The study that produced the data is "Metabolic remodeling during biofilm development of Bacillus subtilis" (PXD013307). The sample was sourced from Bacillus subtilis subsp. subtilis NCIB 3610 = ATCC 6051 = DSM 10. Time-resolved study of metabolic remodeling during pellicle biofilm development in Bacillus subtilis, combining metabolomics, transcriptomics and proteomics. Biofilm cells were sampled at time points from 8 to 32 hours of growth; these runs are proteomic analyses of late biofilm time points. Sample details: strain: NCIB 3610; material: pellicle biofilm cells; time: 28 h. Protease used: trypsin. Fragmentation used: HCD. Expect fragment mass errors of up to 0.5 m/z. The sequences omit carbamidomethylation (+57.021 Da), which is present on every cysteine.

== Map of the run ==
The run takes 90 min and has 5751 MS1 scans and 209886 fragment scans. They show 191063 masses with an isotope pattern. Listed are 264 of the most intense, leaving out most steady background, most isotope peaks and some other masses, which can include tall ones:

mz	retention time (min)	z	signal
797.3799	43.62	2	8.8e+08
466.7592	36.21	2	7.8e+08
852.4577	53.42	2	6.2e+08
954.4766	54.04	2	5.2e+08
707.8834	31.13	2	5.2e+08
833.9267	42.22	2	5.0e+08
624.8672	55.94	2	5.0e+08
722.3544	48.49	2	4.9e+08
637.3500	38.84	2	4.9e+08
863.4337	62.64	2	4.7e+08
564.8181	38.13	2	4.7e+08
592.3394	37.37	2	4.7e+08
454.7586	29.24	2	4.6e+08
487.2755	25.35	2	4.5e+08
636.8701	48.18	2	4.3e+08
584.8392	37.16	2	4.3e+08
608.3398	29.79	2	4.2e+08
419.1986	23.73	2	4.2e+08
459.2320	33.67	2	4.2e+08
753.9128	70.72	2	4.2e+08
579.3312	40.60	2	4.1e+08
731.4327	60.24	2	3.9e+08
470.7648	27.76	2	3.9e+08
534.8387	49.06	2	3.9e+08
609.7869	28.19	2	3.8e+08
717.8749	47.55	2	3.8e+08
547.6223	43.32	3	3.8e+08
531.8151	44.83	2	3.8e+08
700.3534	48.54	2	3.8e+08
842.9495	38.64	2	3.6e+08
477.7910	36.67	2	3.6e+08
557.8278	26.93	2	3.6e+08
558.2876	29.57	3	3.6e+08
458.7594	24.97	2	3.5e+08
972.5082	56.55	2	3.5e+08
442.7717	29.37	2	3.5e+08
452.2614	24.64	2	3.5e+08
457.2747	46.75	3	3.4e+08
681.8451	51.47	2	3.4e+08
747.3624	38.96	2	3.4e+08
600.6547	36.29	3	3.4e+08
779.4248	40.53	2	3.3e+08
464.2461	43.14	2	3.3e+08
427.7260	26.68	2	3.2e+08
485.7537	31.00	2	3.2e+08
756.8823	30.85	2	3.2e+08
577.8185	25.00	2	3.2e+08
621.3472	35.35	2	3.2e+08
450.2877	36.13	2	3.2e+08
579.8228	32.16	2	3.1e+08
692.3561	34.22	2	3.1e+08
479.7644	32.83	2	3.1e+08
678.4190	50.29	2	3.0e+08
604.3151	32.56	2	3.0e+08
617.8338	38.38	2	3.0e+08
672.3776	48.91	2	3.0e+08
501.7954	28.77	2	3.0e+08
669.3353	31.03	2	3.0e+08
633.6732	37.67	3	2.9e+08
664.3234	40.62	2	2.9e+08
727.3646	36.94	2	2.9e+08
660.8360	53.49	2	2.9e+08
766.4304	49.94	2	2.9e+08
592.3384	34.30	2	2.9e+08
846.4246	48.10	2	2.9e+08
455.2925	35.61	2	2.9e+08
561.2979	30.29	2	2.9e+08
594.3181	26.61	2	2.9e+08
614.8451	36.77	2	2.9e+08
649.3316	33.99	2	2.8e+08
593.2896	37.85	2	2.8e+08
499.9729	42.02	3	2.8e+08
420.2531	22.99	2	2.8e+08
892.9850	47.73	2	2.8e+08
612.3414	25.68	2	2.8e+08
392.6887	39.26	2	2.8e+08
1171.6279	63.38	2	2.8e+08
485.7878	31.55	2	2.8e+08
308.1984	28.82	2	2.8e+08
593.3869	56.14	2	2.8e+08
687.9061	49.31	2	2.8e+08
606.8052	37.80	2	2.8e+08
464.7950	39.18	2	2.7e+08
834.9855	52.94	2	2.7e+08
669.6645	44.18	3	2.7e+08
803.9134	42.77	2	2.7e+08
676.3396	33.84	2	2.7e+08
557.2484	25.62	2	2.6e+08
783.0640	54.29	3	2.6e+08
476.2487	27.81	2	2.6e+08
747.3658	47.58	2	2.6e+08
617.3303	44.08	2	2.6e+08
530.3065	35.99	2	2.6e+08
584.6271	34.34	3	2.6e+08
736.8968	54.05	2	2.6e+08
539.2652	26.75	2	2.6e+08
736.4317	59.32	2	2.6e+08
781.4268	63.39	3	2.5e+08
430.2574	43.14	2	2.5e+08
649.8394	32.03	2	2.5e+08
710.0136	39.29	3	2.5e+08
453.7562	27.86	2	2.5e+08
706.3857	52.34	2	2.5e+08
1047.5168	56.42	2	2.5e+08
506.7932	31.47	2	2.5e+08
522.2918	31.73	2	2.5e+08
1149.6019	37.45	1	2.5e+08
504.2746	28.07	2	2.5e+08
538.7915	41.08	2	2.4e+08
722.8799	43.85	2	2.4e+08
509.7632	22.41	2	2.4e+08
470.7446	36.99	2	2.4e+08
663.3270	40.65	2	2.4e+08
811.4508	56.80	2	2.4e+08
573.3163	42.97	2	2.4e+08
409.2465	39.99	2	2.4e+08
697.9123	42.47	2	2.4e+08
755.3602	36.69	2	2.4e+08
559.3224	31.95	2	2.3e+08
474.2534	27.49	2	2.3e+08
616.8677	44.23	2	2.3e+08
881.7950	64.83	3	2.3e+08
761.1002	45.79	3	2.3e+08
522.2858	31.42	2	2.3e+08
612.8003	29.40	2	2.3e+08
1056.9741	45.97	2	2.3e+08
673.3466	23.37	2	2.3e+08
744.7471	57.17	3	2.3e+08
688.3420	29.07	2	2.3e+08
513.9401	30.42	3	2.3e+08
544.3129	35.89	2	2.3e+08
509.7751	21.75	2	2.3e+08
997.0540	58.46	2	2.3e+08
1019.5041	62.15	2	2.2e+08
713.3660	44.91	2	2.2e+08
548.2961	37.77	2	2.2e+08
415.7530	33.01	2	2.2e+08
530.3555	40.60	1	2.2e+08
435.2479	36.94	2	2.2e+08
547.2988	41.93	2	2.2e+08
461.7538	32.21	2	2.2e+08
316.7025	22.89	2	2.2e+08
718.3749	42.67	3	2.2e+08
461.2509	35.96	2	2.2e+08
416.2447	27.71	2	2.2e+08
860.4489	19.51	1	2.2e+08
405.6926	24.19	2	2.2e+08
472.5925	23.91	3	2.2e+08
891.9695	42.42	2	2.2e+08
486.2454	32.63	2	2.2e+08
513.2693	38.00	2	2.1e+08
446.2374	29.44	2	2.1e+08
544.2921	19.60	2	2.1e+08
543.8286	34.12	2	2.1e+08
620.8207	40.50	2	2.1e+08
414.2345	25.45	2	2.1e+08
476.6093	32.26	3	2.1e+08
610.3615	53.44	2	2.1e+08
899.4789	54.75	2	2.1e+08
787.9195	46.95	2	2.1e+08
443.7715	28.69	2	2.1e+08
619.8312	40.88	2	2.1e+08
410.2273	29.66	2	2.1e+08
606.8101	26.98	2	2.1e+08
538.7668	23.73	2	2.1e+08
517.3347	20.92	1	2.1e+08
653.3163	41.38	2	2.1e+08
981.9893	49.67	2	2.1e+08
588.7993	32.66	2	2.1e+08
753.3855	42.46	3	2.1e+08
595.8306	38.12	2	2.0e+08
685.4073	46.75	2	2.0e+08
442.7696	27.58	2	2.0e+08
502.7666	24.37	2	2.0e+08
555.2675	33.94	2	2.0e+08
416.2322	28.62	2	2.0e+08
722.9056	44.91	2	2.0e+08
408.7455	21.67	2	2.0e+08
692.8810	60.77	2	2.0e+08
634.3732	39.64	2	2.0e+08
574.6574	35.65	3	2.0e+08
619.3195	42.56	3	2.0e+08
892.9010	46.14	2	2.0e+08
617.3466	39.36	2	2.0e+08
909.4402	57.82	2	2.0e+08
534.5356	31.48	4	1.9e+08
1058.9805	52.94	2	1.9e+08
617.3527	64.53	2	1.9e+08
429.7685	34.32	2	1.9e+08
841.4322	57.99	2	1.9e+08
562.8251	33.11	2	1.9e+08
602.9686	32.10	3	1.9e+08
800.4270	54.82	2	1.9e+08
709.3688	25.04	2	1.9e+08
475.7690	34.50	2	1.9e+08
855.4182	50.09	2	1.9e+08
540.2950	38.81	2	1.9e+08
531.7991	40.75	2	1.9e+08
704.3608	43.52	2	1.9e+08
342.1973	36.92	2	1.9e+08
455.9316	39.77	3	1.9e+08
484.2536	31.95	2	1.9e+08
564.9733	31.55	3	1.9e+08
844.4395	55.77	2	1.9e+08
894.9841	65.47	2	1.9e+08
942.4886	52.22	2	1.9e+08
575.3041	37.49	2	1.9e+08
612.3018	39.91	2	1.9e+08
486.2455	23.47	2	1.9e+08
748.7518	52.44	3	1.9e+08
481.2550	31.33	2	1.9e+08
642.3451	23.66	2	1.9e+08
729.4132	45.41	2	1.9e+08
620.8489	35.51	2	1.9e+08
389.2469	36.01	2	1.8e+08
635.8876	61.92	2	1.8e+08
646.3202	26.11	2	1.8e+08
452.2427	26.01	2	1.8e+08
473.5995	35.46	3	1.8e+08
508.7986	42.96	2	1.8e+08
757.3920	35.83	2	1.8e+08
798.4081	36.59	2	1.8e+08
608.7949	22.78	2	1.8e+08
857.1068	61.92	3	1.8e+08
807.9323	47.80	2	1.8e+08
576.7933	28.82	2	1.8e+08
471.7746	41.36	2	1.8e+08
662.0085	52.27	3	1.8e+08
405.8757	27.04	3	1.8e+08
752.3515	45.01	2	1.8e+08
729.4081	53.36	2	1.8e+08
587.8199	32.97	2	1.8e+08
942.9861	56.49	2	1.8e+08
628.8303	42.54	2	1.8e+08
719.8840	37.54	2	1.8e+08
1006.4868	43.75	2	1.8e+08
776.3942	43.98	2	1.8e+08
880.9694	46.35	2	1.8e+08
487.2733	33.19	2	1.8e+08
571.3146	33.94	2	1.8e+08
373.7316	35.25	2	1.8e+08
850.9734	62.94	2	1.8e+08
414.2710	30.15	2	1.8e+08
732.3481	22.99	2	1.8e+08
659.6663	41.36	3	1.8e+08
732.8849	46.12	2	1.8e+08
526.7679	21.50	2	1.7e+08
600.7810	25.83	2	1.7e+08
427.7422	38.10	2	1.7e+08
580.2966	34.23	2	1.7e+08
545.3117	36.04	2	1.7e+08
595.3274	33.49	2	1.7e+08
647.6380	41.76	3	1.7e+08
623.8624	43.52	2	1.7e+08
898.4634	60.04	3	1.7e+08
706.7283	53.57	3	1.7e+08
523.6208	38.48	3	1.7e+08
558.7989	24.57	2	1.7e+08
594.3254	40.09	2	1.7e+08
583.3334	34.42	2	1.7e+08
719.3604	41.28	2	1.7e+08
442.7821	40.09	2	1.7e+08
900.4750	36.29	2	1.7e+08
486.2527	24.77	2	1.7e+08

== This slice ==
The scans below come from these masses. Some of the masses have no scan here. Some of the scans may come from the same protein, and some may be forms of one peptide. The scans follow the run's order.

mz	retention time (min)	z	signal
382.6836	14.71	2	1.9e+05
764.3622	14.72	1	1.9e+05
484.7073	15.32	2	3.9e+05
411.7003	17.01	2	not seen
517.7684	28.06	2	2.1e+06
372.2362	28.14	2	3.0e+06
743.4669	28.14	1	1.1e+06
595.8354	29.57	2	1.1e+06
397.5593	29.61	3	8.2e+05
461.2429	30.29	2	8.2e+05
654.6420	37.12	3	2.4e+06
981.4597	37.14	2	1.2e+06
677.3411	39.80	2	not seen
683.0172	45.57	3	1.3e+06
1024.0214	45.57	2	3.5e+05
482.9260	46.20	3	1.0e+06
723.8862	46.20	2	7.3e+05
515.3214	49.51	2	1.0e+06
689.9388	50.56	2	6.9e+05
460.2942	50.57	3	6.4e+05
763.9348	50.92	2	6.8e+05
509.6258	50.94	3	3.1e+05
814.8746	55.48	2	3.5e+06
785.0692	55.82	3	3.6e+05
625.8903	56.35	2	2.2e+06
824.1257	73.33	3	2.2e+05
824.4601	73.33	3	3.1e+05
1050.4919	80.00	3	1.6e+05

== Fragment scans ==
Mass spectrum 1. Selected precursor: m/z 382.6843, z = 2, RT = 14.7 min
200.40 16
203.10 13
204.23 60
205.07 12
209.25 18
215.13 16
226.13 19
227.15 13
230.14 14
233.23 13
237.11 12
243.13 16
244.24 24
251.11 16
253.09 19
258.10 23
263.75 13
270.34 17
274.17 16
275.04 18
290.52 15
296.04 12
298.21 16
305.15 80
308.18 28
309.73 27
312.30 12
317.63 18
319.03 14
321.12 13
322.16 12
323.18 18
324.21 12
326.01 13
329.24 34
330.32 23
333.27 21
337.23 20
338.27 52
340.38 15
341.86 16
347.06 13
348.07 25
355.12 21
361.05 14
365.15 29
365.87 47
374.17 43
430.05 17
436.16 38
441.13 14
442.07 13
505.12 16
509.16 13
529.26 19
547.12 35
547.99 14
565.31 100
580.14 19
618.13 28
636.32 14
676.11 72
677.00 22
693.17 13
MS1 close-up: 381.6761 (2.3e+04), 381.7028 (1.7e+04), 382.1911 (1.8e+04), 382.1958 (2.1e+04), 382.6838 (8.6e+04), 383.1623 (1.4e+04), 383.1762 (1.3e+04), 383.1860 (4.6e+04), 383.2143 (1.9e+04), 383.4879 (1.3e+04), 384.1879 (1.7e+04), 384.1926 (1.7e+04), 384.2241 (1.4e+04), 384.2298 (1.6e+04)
Assigned peaks:
y2 +GK 204.23
y3 +T 305.15
y4 +M 436.16
y5 +E 565.31
b3 +AQE 329.24
b6 +MTG 618.13
Peptide call: AQEMTGK (confidence 99%)
From: UPF0354 protein YtpQ (ytpQ, O34496)

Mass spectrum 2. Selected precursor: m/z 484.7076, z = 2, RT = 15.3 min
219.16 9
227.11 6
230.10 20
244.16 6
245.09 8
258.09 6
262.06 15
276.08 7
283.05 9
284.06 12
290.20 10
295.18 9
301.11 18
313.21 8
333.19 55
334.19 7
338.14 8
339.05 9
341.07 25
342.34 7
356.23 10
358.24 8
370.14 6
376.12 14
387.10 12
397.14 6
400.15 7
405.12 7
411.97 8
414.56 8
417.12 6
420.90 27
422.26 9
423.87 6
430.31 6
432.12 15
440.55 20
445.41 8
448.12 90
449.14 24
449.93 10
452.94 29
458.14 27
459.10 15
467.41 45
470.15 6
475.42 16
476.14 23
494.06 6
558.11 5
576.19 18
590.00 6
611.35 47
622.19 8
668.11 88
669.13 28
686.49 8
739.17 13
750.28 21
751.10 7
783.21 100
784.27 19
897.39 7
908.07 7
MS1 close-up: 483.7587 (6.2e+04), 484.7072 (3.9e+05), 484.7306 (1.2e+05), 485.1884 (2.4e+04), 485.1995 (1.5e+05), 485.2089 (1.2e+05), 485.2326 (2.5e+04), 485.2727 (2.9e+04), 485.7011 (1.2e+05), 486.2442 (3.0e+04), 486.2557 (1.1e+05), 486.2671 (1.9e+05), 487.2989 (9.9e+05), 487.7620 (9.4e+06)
Assigned peaks:
y2 +SR 262.06
y3 +A 333.19
y4 +D 448.12
y5 +Y 611.35
y6 +G 668.11
y7 +D 783.21
y8 +N 897.39
b3 +AND 301.11
b4 +G 358.24
y2-H2O 244.16
y2-NH3 245.09
b3-H2O 283.05
b3-NH3 284.06
b4-NH3 341.07
y4 iso1 449.14
y6 iso1 669.13
y7 iso1 784.27
Peptide call: ANDGYDASR (confidence 99%)
From: UPF0354 protein YtpQ (ytpQ, O34496)

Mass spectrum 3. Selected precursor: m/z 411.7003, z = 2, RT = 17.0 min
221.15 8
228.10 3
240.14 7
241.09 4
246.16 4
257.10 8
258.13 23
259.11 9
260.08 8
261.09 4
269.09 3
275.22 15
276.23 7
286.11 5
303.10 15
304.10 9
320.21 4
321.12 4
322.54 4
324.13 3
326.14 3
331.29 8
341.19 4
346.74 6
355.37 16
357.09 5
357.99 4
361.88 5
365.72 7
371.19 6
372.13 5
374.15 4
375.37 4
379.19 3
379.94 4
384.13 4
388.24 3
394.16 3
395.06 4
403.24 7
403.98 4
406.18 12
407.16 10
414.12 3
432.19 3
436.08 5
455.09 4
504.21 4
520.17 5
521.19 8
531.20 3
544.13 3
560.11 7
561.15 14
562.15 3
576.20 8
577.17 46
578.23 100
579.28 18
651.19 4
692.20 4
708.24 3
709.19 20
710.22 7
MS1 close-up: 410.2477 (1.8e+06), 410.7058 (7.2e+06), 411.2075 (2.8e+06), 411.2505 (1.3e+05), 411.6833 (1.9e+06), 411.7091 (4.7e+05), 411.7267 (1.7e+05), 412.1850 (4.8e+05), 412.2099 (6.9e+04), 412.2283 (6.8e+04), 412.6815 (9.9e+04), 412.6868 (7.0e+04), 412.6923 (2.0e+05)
Assigned peaks: nothing assigned
Peptide call: no confident match

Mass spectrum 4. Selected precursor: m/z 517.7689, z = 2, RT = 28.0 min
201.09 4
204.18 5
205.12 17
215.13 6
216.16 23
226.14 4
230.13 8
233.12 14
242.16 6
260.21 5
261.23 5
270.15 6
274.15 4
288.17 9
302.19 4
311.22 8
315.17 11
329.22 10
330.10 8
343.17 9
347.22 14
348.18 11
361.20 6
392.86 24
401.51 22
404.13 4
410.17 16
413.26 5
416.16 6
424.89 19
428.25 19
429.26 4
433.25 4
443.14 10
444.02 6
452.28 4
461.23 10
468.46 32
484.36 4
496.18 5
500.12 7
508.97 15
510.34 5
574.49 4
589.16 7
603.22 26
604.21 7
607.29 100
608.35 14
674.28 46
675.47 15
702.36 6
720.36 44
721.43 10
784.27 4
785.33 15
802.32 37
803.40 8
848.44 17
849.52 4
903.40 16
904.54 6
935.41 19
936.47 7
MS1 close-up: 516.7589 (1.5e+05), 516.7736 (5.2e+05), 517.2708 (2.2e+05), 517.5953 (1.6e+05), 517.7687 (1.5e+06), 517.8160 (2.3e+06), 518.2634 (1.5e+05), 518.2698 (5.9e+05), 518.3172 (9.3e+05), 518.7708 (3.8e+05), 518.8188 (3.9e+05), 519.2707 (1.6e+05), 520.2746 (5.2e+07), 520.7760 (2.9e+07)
Assigned peaks:
y2 +IR 288.17
y5 +SDI 603.22
y5++ 302.19
y6 +A 674.28
y7 +Q 802.32
y8 +T 903.40
y8++ 452.28
b2 +MT 233.12
b3 +Q 361.20
y2-H2O 270.15
y7-H2O 784.27
y7-NH3 785.33
b2-H2O 215.13
b3-H2O 343.17
a2 205.12
a4 404.13
prec-H2O++ 508.97
y5 iso1 604.21
y6 iso1 675.47
y7 iso1 803.40
y8 iso1 904.54
Peptide call: MTQASDIIR (confidence 99%)
From: Lactate utilization protein C (lutC, O32259)

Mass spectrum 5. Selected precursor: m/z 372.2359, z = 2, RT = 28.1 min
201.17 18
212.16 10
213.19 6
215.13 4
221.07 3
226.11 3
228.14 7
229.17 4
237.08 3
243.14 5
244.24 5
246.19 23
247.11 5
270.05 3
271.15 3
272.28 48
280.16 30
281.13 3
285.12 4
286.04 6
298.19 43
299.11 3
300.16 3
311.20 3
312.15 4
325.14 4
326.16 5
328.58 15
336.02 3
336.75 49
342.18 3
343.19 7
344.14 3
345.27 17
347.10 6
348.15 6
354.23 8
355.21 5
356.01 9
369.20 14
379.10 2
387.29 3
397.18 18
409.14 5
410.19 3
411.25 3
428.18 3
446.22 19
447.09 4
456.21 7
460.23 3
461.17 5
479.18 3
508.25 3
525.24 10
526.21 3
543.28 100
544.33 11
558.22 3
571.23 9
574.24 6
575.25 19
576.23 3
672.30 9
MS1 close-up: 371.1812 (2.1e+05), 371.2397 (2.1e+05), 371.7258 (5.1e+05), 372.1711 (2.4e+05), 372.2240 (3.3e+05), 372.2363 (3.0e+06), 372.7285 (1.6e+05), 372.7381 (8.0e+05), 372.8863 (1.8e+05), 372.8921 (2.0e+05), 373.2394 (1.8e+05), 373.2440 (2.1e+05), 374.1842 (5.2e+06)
Assigned peaks:
y2 +VK 246.19
y3 +V 345.27
y4 +T 446.22
y5 +P 543.28
y5++ 272.28
b2 +SL 201.17
b3 +P 298.19
y2-H2O 228.14
b3-H2O 280.16
y4 iso1 447.09
y5 iso1 544.33
Peptide call: SLPTVVK (confidence 85%); else anything else (confidence 15%)
From: UPF0354 protein YtpQ (ytpQ, O34496)

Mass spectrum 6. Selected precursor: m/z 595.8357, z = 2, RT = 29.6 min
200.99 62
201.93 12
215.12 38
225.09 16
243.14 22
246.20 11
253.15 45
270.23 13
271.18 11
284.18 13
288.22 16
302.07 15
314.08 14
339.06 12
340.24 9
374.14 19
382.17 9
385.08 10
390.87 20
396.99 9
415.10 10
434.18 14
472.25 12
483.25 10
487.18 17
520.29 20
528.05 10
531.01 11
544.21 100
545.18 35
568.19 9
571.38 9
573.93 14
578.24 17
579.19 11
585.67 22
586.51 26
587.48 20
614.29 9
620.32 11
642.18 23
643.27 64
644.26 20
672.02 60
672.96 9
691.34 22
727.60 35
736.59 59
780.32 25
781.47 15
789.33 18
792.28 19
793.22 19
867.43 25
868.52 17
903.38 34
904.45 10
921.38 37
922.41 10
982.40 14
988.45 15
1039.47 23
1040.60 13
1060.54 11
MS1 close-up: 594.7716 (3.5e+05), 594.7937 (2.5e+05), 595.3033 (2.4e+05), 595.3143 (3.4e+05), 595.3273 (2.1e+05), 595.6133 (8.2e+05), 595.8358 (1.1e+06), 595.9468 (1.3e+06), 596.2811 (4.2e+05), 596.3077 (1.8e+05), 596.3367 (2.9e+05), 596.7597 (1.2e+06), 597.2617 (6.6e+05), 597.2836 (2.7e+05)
Assigned peaks:
y2 +LR 288.22
y5 +AFN 620.32
y6 +A 691.34
y7 +T 792.28
y8 +E 921.38
b5 571.38
b6 +A 642.18
b7 +F 789.33
b8 +N 903.38
b2-NH3 253.15
b3-NH3 382.17
b4-NH3 483.25
a4 472.25
a6 614.29
b8 iso1 904.45
y8 iso1 922.41
Peptide call: IRETAAFNLR (confidence 99%)
From: UPF0354 protein YtpQ (ytpQ, O34496)

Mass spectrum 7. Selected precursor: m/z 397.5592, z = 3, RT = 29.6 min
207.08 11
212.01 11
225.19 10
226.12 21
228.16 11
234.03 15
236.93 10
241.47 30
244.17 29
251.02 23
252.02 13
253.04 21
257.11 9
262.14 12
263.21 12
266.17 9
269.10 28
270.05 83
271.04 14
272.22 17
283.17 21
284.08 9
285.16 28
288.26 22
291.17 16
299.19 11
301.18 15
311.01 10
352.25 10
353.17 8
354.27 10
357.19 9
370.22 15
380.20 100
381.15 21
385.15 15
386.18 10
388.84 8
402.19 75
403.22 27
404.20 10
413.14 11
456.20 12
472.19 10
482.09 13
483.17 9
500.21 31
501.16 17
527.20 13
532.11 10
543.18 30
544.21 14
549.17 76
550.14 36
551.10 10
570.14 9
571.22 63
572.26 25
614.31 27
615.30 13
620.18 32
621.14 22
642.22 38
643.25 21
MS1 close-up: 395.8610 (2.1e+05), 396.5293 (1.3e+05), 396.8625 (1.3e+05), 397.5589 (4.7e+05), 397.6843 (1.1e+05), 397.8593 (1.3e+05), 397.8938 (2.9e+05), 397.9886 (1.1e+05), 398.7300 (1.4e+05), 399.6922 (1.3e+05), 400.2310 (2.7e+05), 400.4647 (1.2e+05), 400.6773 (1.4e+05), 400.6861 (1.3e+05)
Same neutral mass as scan 6, at another charge and at about the same time. Recurring here: scan 6's b5, b6 and y5.
Assigned peaks:
y3 +NLR 402.19
y4 +F 549.17
y5 +A 620.18
b2 +IR 270.05
b4 +ET 500.21
b5 +A 571.22
b6 +A 642.22
y3-NH3 385.15
b2-NH3 253.04
y3 iso1 403.22
y4 iso1 550.14
b5 iso1 572.26
Peptide call: IRETAAFNLR (confidence 99%)
From: UPF0354 protein YtpQ (ytpQ, O34496)

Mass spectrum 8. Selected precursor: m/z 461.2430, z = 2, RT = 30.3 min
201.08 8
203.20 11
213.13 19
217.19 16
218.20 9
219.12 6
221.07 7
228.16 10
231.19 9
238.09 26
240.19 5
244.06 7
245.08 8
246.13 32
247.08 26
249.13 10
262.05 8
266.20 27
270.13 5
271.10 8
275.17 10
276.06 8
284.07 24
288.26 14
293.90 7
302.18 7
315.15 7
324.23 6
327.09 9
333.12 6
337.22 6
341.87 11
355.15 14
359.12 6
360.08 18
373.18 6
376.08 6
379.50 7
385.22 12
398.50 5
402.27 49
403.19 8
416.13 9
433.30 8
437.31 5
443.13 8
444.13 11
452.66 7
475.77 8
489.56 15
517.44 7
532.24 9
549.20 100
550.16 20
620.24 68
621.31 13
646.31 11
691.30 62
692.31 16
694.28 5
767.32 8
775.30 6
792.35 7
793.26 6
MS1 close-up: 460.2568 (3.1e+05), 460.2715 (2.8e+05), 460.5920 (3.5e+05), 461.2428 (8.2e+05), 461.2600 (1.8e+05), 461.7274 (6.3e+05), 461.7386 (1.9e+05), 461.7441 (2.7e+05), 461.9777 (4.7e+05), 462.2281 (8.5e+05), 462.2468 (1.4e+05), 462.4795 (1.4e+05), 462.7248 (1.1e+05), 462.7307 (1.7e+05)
Compared with scan 7, this peptide measures about 269.18 Da lighter. Shared peaks include that scan's y3, y4 and y5. Shifted by that mass: scan 7's b6 to 373.18 (b4 here).
Assigned peaks:
y2 +LR 288.26
y3 +N 402.27
y4 +F 549.20
y4++ 275.17
y5 +A 620.24
y6 +A 691.30
y7 +T 792.35
b4 373.18
y2-H2O 270.13
y2-NH3 271.10
y4-NH3 532.24
y7-NH3 775.30
b3-H2O 284.07
b4-H2O 355.15
y3 iso1 403.19
y4 iso1 550.16
y5 iso1 621.31
y6 iso1 692.31
Peptide call: ETAAFNLR (confidence 99%)
From: UPF0354 protein YtpQ (ytpQ, O34496)

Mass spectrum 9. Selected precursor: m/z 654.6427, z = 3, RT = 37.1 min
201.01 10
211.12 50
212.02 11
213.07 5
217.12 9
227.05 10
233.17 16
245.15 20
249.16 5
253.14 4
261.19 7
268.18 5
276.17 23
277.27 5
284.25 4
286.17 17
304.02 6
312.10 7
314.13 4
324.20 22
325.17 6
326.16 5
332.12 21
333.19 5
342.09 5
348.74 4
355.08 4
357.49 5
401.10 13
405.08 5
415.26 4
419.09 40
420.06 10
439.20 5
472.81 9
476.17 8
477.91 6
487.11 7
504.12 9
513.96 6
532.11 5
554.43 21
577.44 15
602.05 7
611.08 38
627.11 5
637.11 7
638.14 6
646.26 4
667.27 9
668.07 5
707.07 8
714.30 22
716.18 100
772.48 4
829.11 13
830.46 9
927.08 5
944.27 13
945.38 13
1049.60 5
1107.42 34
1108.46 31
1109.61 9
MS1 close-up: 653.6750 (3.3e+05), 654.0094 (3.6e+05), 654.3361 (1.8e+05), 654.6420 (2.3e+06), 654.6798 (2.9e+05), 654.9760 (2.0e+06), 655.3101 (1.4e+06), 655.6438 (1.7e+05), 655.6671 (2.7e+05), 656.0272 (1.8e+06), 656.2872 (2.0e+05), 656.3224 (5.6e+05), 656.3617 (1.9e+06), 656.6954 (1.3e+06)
Assigned peaks:
y2 +TR 276.17
y3 +E 405.08
y4 +A 476.17
y5 +T 577.44
y6 +H 714.30
y7++ +D 415.26
y8 +D 944.27
y8++ 472.81
y9 +Y 1107.42
y9++ 554.43
y10++ +I 611.08
y11++ +L 667.27
y12++ +P 716.18
y13++ +I 772.48
b3 +SSE 304.02
b4 +D 419.09
b5 +I 532.11
b4-H2O 401.10
b4 iso1 420.06
y9 iso1 1108.46
Peptide call: SSEDIPLIYDDHTAETR (confidence 99%)
From: UPF0354 protein YtpQ (ytpQ, O34496)

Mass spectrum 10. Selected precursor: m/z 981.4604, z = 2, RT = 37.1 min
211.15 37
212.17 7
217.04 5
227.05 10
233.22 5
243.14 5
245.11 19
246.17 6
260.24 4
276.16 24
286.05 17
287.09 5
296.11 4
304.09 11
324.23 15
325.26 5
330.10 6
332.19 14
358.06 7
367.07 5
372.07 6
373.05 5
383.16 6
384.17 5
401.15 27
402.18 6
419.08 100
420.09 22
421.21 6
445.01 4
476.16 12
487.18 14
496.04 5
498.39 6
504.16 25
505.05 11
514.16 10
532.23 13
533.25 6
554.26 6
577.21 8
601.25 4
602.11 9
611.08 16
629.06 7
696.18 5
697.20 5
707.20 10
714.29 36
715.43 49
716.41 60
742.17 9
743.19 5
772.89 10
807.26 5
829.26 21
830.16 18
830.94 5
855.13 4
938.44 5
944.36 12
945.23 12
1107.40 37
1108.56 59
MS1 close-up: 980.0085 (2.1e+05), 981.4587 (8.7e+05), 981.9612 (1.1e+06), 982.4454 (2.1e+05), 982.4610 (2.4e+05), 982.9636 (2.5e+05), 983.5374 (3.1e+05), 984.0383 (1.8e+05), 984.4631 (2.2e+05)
Same neutral mass as scan 9, at another charge and at about the same time. The peaks in common include scan 9's y2, y4, y5, y6, y8, y9, y9++ and y13++.
Assigned peaks:
y2 +TR 276.16
y4 +AE 476.16
y5 +T 577.21
y6 +H 714.29
y7 +D 829.26
y8 +D 944.36
y9 +Y 1107.40
y9++ 554.26
y13++ 772.89
b3 +SSE 304.09
b4 +D 419.08
b5 +I 532.23
b7 +PL 742.17
b3-H2O 286.05
b4-H2O 401.15
b5-H2O 514.16
a5 504.16
a6 601.25
b6-H2O or y10++ 611.08
b4-H2O iso1 402.18
b4 iso1 420.09
b5 iso1 533.25
b7 iso1 743.19
Peptide call: SSEDIPLIYDDHTAETR (confidence 99%)
From: UPF0354 protein YtpQ (ytpQ, O34496)

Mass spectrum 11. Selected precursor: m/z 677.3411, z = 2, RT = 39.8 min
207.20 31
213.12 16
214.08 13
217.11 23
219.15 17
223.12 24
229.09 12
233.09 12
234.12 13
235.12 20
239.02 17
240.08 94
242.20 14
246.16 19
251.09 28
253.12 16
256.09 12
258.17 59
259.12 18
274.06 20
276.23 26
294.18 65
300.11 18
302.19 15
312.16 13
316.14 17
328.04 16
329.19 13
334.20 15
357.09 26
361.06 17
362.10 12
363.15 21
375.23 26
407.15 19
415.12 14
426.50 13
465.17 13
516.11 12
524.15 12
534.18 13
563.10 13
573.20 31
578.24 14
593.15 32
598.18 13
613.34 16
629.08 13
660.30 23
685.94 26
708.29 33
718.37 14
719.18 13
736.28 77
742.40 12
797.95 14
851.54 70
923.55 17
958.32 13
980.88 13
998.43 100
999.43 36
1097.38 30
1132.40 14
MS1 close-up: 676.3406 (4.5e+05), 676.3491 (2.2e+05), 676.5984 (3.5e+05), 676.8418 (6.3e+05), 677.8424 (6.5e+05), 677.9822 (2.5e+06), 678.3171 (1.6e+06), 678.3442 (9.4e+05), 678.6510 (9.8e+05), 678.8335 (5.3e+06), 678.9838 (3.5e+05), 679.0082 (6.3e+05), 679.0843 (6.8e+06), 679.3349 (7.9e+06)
Assigned peaks: nothing assigned
Peptide call: not identified

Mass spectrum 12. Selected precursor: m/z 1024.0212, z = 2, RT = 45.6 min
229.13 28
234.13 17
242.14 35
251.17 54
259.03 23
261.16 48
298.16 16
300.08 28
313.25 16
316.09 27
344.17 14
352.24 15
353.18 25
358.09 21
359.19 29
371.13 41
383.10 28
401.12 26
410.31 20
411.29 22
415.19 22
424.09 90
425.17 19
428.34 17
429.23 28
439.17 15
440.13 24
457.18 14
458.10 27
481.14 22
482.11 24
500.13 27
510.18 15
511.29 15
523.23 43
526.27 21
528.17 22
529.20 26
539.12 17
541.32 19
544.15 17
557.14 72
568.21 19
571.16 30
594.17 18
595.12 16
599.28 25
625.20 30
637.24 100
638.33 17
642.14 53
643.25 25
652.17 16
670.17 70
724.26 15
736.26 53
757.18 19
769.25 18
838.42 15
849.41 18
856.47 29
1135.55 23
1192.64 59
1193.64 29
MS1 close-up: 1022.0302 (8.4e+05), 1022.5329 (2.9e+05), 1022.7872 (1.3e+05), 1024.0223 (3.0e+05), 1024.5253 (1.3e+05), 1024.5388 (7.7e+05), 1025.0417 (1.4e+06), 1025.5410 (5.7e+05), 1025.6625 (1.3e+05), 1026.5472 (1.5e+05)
Assigned peaks:
y3 +ALR 359.19
y5 +YD 637.24
b2 +IH 251.17
b3 +T 352.24
b4 +E 481.14
b5 +L 594.17
y4-NH3 457.18
y5 iso1 638.33
Peptide call: IHTELIETDSTGLYDALR (confidence 90%)
From: Lactate utilization protein C (lutC, O32259)

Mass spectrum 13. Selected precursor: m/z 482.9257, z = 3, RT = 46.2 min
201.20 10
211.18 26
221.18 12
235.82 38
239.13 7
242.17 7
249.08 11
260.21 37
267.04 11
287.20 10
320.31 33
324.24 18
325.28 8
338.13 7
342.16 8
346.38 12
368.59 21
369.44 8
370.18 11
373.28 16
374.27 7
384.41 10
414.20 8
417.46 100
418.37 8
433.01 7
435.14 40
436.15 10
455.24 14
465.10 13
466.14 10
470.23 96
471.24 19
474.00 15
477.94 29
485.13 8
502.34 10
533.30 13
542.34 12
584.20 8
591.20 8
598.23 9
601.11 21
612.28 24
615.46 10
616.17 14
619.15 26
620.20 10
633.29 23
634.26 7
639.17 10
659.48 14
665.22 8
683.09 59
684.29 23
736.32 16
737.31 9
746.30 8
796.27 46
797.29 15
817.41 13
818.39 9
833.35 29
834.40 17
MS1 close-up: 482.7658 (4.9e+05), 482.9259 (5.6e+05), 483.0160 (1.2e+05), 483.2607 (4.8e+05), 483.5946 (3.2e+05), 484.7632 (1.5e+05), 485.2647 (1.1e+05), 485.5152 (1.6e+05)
Assigned peaks:
y2 +LK 260.21
y3 +L 373.28
y4 +P 470.23
y4++ 235.82
y5 +Y 633.29
y6 +L 746.30
y7 +A 817.41
y8++ +H 477.94
y9++ +E 542.34
y11++ +SF 659.48
y2-H2O 242.17
b5-H2O 612.28
y4 iso1 471.24
y5 iso1 634.26
y7 iso1 818.39
Peptide call: ESFEHALYPLLK (confidence 99%)
From: Phage-like element PBSX protein XkdF (xkdF, P54326)

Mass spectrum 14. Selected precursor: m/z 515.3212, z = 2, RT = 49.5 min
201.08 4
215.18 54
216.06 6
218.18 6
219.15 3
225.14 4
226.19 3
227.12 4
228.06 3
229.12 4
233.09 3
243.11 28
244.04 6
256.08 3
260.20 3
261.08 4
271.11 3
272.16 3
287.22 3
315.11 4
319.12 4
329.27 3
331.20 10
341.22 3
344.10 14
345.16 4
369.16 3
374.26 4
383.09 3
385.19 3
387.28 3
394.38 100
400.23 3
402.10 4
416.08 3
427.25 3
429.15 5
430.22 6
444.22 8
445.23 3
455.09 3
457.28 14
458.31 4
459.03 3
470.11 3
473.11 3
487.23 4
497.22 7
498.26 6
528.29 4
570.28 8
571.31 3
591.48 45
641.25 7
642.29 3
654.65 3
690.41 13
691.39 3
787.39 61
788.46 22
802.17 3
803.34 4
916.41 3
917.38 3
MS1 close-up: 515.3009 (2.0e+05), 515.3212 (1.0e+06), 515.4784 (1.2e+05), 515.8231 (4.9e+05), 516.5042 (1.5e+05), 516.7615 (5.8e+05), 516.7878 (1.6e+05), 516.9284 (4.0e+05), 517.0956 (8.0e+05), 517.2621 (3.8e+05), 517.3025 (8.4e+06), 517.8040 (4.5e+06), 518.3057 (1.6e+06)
Assigned peaks:
y2 +AK 218.18
y3 +L 331.20
y4 +I 444.22
y5 +F 591.48
y6 +V 690.41
y7 +P 787.39
y7++ 394.38
b2 +LE 243.11
y2-NH3 201.08
y4-NH3 427.25
b2-H2O 225.14
a2 215.18
y4 iso1 445.23
y6 iso1 691.39
y7 iso1 788.46
Peptide call: LEPVFILAK (confidence 99%)
From: UPF0354 protein YtpQ (ytpQ, O34496)

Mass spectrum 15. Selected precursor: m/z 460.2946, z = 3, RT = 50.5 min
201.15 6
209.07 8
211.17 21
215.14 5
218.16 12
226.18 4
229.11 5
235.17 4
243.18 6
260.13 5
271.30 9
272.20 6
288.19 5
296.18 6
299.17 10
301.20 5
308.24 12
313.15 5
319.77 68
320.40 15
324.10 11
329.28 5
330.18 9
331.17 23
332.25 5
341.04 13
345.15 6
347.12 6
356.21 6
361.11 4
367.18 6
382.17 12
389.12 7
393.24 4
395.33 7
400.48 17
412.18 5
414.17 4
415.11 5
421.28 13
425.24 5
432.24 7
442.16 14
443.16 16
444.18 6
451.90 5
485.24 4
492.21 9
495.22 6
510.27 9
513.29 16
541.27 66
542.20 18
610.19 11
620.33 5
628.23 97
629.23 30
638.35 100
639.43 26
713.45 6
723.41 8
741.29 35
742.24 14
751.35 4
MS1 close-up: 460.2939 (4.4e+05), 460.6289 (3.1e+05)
Assigned peaks:
y2 +AK 218.16
y3 +I 331.17
y5 +PI 541.27
y6 +P 638.35
y6++ 319.77
b3 +KGI 299.17
b5 +TL 513.29
b6 +D 628.23
b7 +L 741.29
y3-H2O 313.15
b4-H2O 382.17
b7-H2O 723.41
y5++ or a3 271.30
y5 iso1 542.20
b6 iso1 629.23
y6 iso1 639.43
b7 iso1 742.24
Peptide call: KGITLDLPPIIAK (confidence 99%)
From: UPF0354 protein YtpQ (ytpQ, O34496)

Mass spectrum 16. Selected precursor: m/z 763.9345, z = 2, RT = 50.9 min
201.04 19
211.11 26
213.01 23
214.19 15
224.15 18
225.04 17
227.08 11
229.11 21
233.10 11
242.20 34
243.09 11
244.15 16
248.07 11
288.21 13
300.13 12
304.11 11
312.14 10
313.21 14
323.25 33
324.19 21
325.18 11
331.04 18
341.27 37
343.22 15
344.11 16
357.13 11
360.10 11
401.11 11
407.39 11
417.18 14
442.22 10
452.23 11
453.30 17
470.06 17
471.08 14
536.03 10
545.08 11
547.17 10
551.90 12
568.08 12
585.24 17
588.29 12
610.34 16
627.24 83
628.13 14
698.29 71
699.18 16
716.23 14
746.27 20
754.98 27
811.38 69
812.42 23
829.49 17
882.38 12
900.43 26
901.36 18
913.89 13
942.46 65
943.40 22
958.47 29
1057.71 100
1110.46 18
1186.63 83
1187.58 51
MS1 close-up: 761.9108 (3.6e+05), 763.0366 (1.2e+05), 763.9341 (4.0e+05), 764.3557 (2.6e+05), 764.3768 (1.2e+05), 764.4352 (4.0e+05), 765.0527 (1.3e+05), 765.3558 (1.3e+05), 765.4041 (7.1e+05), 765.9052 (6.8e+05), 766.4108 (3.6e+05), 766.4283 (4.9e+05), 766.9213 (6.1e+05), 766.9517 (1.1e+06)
Assigned peaks:
y2 +ER 304.11
y3 +I 417.18
y5 +PL 627.24
y6 +A 698.29
y7 +L 811.38
y8 +M 942.46
y9 +D 1057.71
y10 +E 1186.63
b2 +KL 242.20
b3 +V 341.27
b4 +E 470.06
b5 +D 585.24
b6 +M 716.23
b7 +L 829.49
b8 +A 900.43
b10 +PL 1110.46
y5-NH3 610.34
b2-H2O 224.15
b3-H2O 323.25
b4-H2O 452.23
b4-NH3 453.30
b8-H2O 882.38
a3 313.21
a4 442.22
prec-H2O++ 754.98
y5 iso1 628.13
y6 iso1 699.18
y7 iso1 812.42
b8 iso1 901.36
y8 iso1 943.40
y10 iso1 1187.58
Peptide call: KLVEDMLAPLIER (confidence 99%)
From: Phage-like element PBSX protein XkdF (xkdF, P54326)

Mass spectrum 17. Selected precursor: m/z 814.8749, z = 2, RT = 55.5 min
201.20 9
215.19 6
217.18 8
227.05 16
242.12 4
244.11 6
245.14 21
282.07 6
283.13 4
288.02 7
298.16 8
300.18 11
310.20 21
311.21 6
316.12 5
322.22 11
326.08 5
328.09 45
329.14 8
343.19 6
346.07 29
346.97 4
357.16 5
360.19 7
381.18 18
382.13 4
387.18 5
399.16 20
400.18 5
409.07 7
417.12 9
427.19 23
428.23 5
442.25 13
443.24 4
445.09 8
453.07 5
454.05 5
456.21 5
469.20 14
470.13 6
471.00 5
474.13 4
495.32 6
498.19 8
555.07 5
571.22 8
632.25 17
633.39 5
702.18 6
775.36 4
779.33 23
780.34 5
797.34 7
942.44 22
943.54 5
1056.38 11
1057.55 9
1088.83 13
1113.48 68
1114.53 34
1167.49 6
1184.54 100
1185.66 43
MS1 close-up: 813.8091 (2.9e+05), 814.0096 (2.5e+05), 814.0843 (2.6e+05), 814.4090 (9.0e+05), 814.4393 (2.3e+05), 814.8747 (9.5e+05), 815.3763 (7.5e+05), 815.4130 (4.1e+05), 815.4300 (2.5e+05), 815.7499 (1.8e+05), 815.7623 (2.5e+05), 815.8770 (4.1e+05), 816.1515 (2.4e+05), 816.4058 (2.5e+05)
Assigned peaks:
y2 +FR 322.22
y3 +F 469.20
y4 +Y 632.25
y5 +F 779.33
y6 +Y 942.44
y7 +N 1056.38
y8 +G 1113.48
y9 +A 1184.54
b2 +ED 245.14
b3 +T 346.07
b4 +V 445.09
y9-NH3 1167.49
b2-H2O 227.05
b3-H2O 328.09
b4-H2O 427.19
b5-H2O 498.19
a2 217.18
a4 417.12
b4-H2O iso1 428.23
y4 iso1 633.39
y5 iso1 780.34
y6 iso1 943.54
y7 iso1 1057.55
y8 iso1 1114.53
y9 iso1 1185.66
Peptide call: EDTVAGNYFYFFR (confidence 99%)
From: UPF0354 protein YtpQ (ytpQ, O34496)

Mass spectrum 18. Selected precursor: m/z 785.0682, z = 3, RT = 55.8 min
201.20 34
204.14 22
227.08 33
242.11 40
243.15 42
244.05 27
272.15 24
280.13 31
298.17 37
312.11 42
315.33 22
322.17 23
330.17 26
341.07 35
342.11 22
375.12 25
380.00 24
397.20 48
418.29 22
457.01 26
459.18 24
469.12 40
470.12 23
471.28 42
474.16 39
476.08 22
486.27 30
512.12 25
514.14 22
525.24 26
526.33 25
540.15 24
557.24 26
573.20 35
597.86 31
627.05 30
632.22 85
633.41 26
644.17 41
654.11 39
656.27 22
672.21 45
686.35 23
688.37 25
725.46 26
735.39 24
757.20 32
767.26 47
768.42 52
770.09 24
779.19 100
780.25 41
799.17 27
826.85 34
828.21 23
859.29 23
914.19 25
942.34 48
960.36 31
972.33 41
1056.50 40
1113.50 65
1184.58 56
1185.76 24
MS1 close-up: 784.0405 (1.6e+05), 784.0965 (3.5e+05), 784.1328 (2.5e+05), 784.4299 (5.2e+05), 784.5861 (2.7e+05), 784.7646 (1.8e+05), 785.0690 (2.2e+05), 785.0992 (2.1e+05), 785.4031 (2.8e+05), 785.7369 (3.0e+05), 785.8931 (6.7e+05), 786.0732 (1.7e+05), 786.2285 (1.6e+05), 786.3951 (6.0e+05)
Against scan 17, this peptide measures about 724.45 Da heavier. Shared peaks include scan 17's y2, y3, y4, y6, y7, y8 and y9.
Assigned peaks:
y2 +FR 322.17
y3 +F 469.12
y4 +Y 632.22
y6 +YF 942.34
y7 +N 1056.50
y8 +G 1113.50
y8++ 557.24
y9 +A 1184.58
y17+++ 686.35
b2 +SL 201.20
b3 +P 298.17
b7 725.46
b3-H2O 280.13
y4 iso1 633.41
y9 iso1 1185.76
Peptide call: SLPTVVKEDTVAGNYFYFFR (confidence 98%)
From: UPF0354 protein YtpQ (ytpQ, O34496)

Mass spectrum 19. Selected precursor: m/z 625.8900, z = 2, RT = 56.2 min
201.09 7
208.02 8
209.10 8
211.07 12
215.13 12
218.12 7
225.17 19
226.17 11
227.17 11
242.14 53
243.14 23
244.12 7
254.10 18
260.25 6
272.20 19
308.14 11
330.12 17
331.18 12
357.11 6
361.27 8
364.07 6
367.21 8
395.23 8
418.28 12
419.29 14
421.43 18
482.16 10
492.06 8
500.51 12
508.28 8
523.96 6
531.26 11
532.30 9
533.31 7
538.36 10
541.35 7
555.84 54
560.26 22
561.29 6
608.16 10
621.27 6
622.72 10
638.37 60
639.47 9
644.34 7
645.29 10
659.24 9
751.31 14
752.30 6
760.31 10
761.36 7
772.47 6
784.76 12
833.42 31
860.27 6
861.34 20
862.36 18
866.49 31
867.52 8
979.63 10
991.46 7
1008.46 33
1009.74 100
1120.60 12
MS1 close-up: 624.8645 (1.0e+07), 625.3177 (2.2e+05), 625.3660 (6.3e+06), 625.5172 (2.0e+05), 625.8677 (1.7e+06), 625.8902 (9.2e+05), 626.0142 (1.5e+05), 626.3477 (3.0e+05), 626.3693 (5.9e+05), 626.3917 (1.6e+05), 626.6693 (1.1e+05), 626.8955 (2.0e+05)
Against scan 15, this peptide measures about 128.10 Da lighter. Recurring here: scan 15's y2, y3, y5 and y6.
Assigned peaks:
y2 +AK 218.12
y3 +I 331.18
y5 +PI 541.35
y6 +P 638.37
y8 +DL 866.49
y9 +L 979.63
b3 +GIT 272.20
y2-NH3 201.09
y6-NH3 621.27
b3-H2O 254.10
b4-H2O 367.21
b5-H2O 482.16
a4 357.11
y6 iso1 639.47
y8 iso1 867.52
Peptide call: GITLDLPPIIAK (confidence 99%)
From: UPF0354 protein YtpQ (ytpQ, O34496)

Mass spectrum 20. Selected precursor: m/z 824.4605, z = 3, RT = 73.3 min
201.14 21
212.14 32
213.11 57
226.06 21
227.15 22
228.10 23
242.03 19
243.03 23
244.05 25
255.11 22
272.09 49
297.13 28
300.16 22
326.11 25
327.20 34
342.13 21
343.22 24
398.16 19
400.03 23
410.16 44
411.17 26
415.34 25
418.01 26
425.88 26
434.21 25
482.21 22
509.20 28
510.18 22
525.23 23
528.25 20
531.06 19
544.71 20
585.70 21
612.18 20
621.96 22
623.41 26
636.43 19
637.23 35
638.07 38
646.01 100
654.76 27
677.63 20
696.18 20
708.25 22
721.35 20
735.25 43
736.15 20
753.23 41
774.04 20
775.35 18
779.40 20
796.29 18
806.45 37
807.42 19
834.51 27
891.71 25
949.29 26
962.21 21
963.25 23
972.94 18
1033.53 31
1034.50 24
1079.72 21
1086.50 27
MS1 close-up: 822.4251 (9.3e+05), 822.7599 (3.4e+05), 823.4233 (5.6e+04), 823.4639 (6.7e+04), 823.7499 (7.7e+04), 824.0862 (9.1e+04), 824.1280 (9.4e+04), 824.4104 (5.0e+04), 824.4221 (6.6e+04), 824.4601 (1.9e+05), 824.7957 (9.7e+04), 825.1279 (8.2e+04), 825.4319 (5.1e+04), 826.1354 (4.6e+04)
Assigned peaks:
y4 434.21
y12++ 646.01
b2 +IV 213.11
b3 +L 326.11
b4++ +P 212.14
b7 +QAL 735.25
b8 +V 834.51
b10 +QA 1033.53
y2-H2O 242.03
y2-NH3 243.03
b7 iso1 736.15
b10 iso1 1034.50
Peptide call: IVLPQALVQAFPNMGNMVISSLK isolated at M+1 (confidence 98%)
From: L-cystine transport system permease protein TcyL (tcyL, O34315)

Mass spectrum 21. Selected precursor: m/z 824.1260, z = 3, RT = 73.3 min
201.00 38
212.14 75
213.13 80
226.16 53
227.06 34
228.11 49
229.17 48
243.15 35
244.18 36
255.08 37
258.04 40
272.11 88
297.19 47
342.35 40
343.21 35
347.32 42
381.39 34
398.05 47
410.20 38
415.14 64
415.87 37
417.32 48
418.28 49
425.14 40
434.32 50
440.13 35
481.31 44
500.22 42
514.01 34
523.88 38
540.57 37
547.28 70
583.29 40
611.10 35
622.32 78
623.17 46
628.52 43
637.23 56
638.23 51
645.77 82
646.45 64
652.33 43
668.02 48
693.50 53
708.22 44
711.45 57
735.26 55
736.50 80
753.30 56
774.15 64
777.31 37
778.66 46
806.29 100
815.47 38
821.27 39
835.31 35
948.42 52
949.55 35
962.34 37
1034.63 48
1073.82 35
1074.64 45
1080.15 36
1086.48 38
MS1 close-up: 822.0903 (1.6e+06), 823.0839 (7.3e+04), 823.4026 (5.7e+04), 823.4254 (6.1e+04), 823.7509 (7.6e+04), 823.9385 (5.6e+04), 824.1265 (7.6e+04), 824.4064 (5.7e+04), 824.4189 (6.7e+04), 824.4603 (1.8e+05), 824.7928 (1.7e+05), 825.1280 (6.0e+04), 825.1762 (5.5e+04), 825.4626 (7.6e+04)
Assigned peaks:
y3 +SLK 347.32
y4 +S 434.32
y5 +I 547.28
y6 +V 646.45
y7 +M 777.31
y9 +GN 948.42
y12++ +PNM 645.77
b2 +IV 213.13
b6 622.32
y9 iso1 949.55
Peptide call: IVLPQALVQAFPNMGNMVISSLK (confidence 99%)
From: L-cystine transport system permease protein TcyL (tcyL, O34315)

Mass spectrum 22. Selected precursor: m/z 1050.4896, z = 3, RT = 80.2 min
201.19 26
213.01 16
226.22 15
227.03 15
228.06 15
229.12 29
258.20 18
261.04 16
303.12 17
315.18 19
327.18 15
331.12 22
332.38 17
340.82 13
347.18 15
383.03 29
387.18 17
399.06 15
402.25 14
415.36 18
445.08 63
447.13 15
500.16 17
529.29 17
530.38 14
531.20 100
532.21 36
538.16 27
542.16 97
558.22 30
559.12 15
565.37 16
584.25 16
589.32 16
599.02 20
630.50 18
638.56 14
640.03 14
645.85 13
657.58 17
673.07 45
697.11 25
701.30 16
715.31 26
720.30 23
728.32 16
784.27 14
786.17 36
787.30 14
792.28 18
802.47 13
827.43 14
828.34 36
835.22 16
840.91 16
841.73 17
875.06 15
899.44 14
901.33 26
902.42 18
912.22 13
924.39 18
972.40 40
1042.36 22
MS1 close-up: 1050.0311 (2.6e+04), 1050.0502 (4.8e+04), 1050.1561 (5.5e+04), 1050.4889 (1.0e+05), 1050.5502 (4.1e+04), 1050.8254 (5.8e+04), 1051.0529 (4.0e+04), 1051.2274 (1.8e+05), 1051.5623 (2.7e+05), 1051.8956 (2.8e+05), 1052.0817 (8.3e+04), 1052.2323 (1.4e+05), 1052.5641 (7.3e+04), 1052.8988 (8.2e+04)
Assigned peaks: nothing assigned
Peptide call: none found

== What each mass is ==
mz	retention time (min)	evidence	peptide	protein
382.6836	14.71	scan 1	AQEMTGK	ytpQ
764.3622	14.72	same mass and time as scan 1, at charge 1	AQEMTGK	ytpQ
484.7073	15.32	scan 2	ANDGYDASR	ytpQ
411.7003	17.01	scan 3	unknown	-
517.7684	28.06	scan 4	MTQASDIIR	lutC
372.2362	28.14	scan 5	SLPTVVK	ytpQ
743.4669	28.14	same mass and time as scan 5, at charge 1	SLPTVVK	ytpQ
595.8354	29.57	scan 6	IRETAAFNLR	ytpQ
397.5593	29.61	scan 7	IRETAAFNLR	ytpQ
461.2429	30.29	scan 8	ETAAFNLR	ytpQ
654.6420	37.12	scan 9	SSEDIPLIYDDHTAETR	ytpQ
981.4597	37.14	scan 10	SSEDIPLIYDDHTAETR	ytpQ
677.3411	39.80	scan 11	unknown	-
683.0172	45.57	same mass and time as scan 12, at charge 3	IHTELIETDSTGLYDALR	lutC
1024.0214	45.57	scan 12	IHTELIETDSTGLYDALR	lutC
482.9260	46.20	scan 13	ESFEHALYPLLK	xkdF
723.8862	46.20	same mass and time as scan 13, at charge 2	ESFEHALYPLLK	xkdF
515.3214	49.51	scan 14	LEPVFILAK	ytpQ
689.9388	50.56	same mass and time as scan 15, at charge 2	KGITLDLPPIIAK	ytpQ
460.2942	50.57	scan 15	KGITLDLPPIIAK	ytpQ
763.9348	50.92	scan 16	KLVEDMLAPLIER	xkdF
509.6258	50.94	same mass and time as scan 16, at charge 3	KLVEDMLAPLIER	xkdF
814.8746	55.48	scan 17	EDTVAGNYFYFFR	ytpQ
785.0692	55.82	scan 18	SLPTVVKEDTVAGNYFYFFR	ytpQ
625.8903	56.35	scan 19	GITLDLPPIIAK	ytpQ
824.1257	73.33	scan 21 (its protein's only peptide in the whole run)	IVLPQALVQAFPNMGNMVISSLK	tcyL (rests on one peptide)
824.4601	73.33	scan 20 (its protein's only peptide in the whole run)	IVLPQALVQAFPNMGNMVISSLK isolated at M+1	tcyL (rests on one peptide)
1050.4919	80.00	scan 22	unknown	-

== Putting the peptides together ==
- Scans 1, 2, 5, 6, 7, 8, 9, 10, 14, 15, 17, 18 and 19: 11 peptides of UPF0354 protein YtpQ (ytpQ, O34496). These scans cover residues 41-53, 80-86, 103-119, 148-186 and 255-263 of its 269 residues.
- Scans 4 and 12: 2 peptides of Lactate utilization protein C (lutC, O32259). These scans cover residues 62-79 and 185-193 of its 240 residues.
- Scans 13 and 16: 2 peptides of Phage-like element PBSX protein XkdF (xkdF, P54326). These scans cover residues 192-203 and 229-241 of its 275 residues.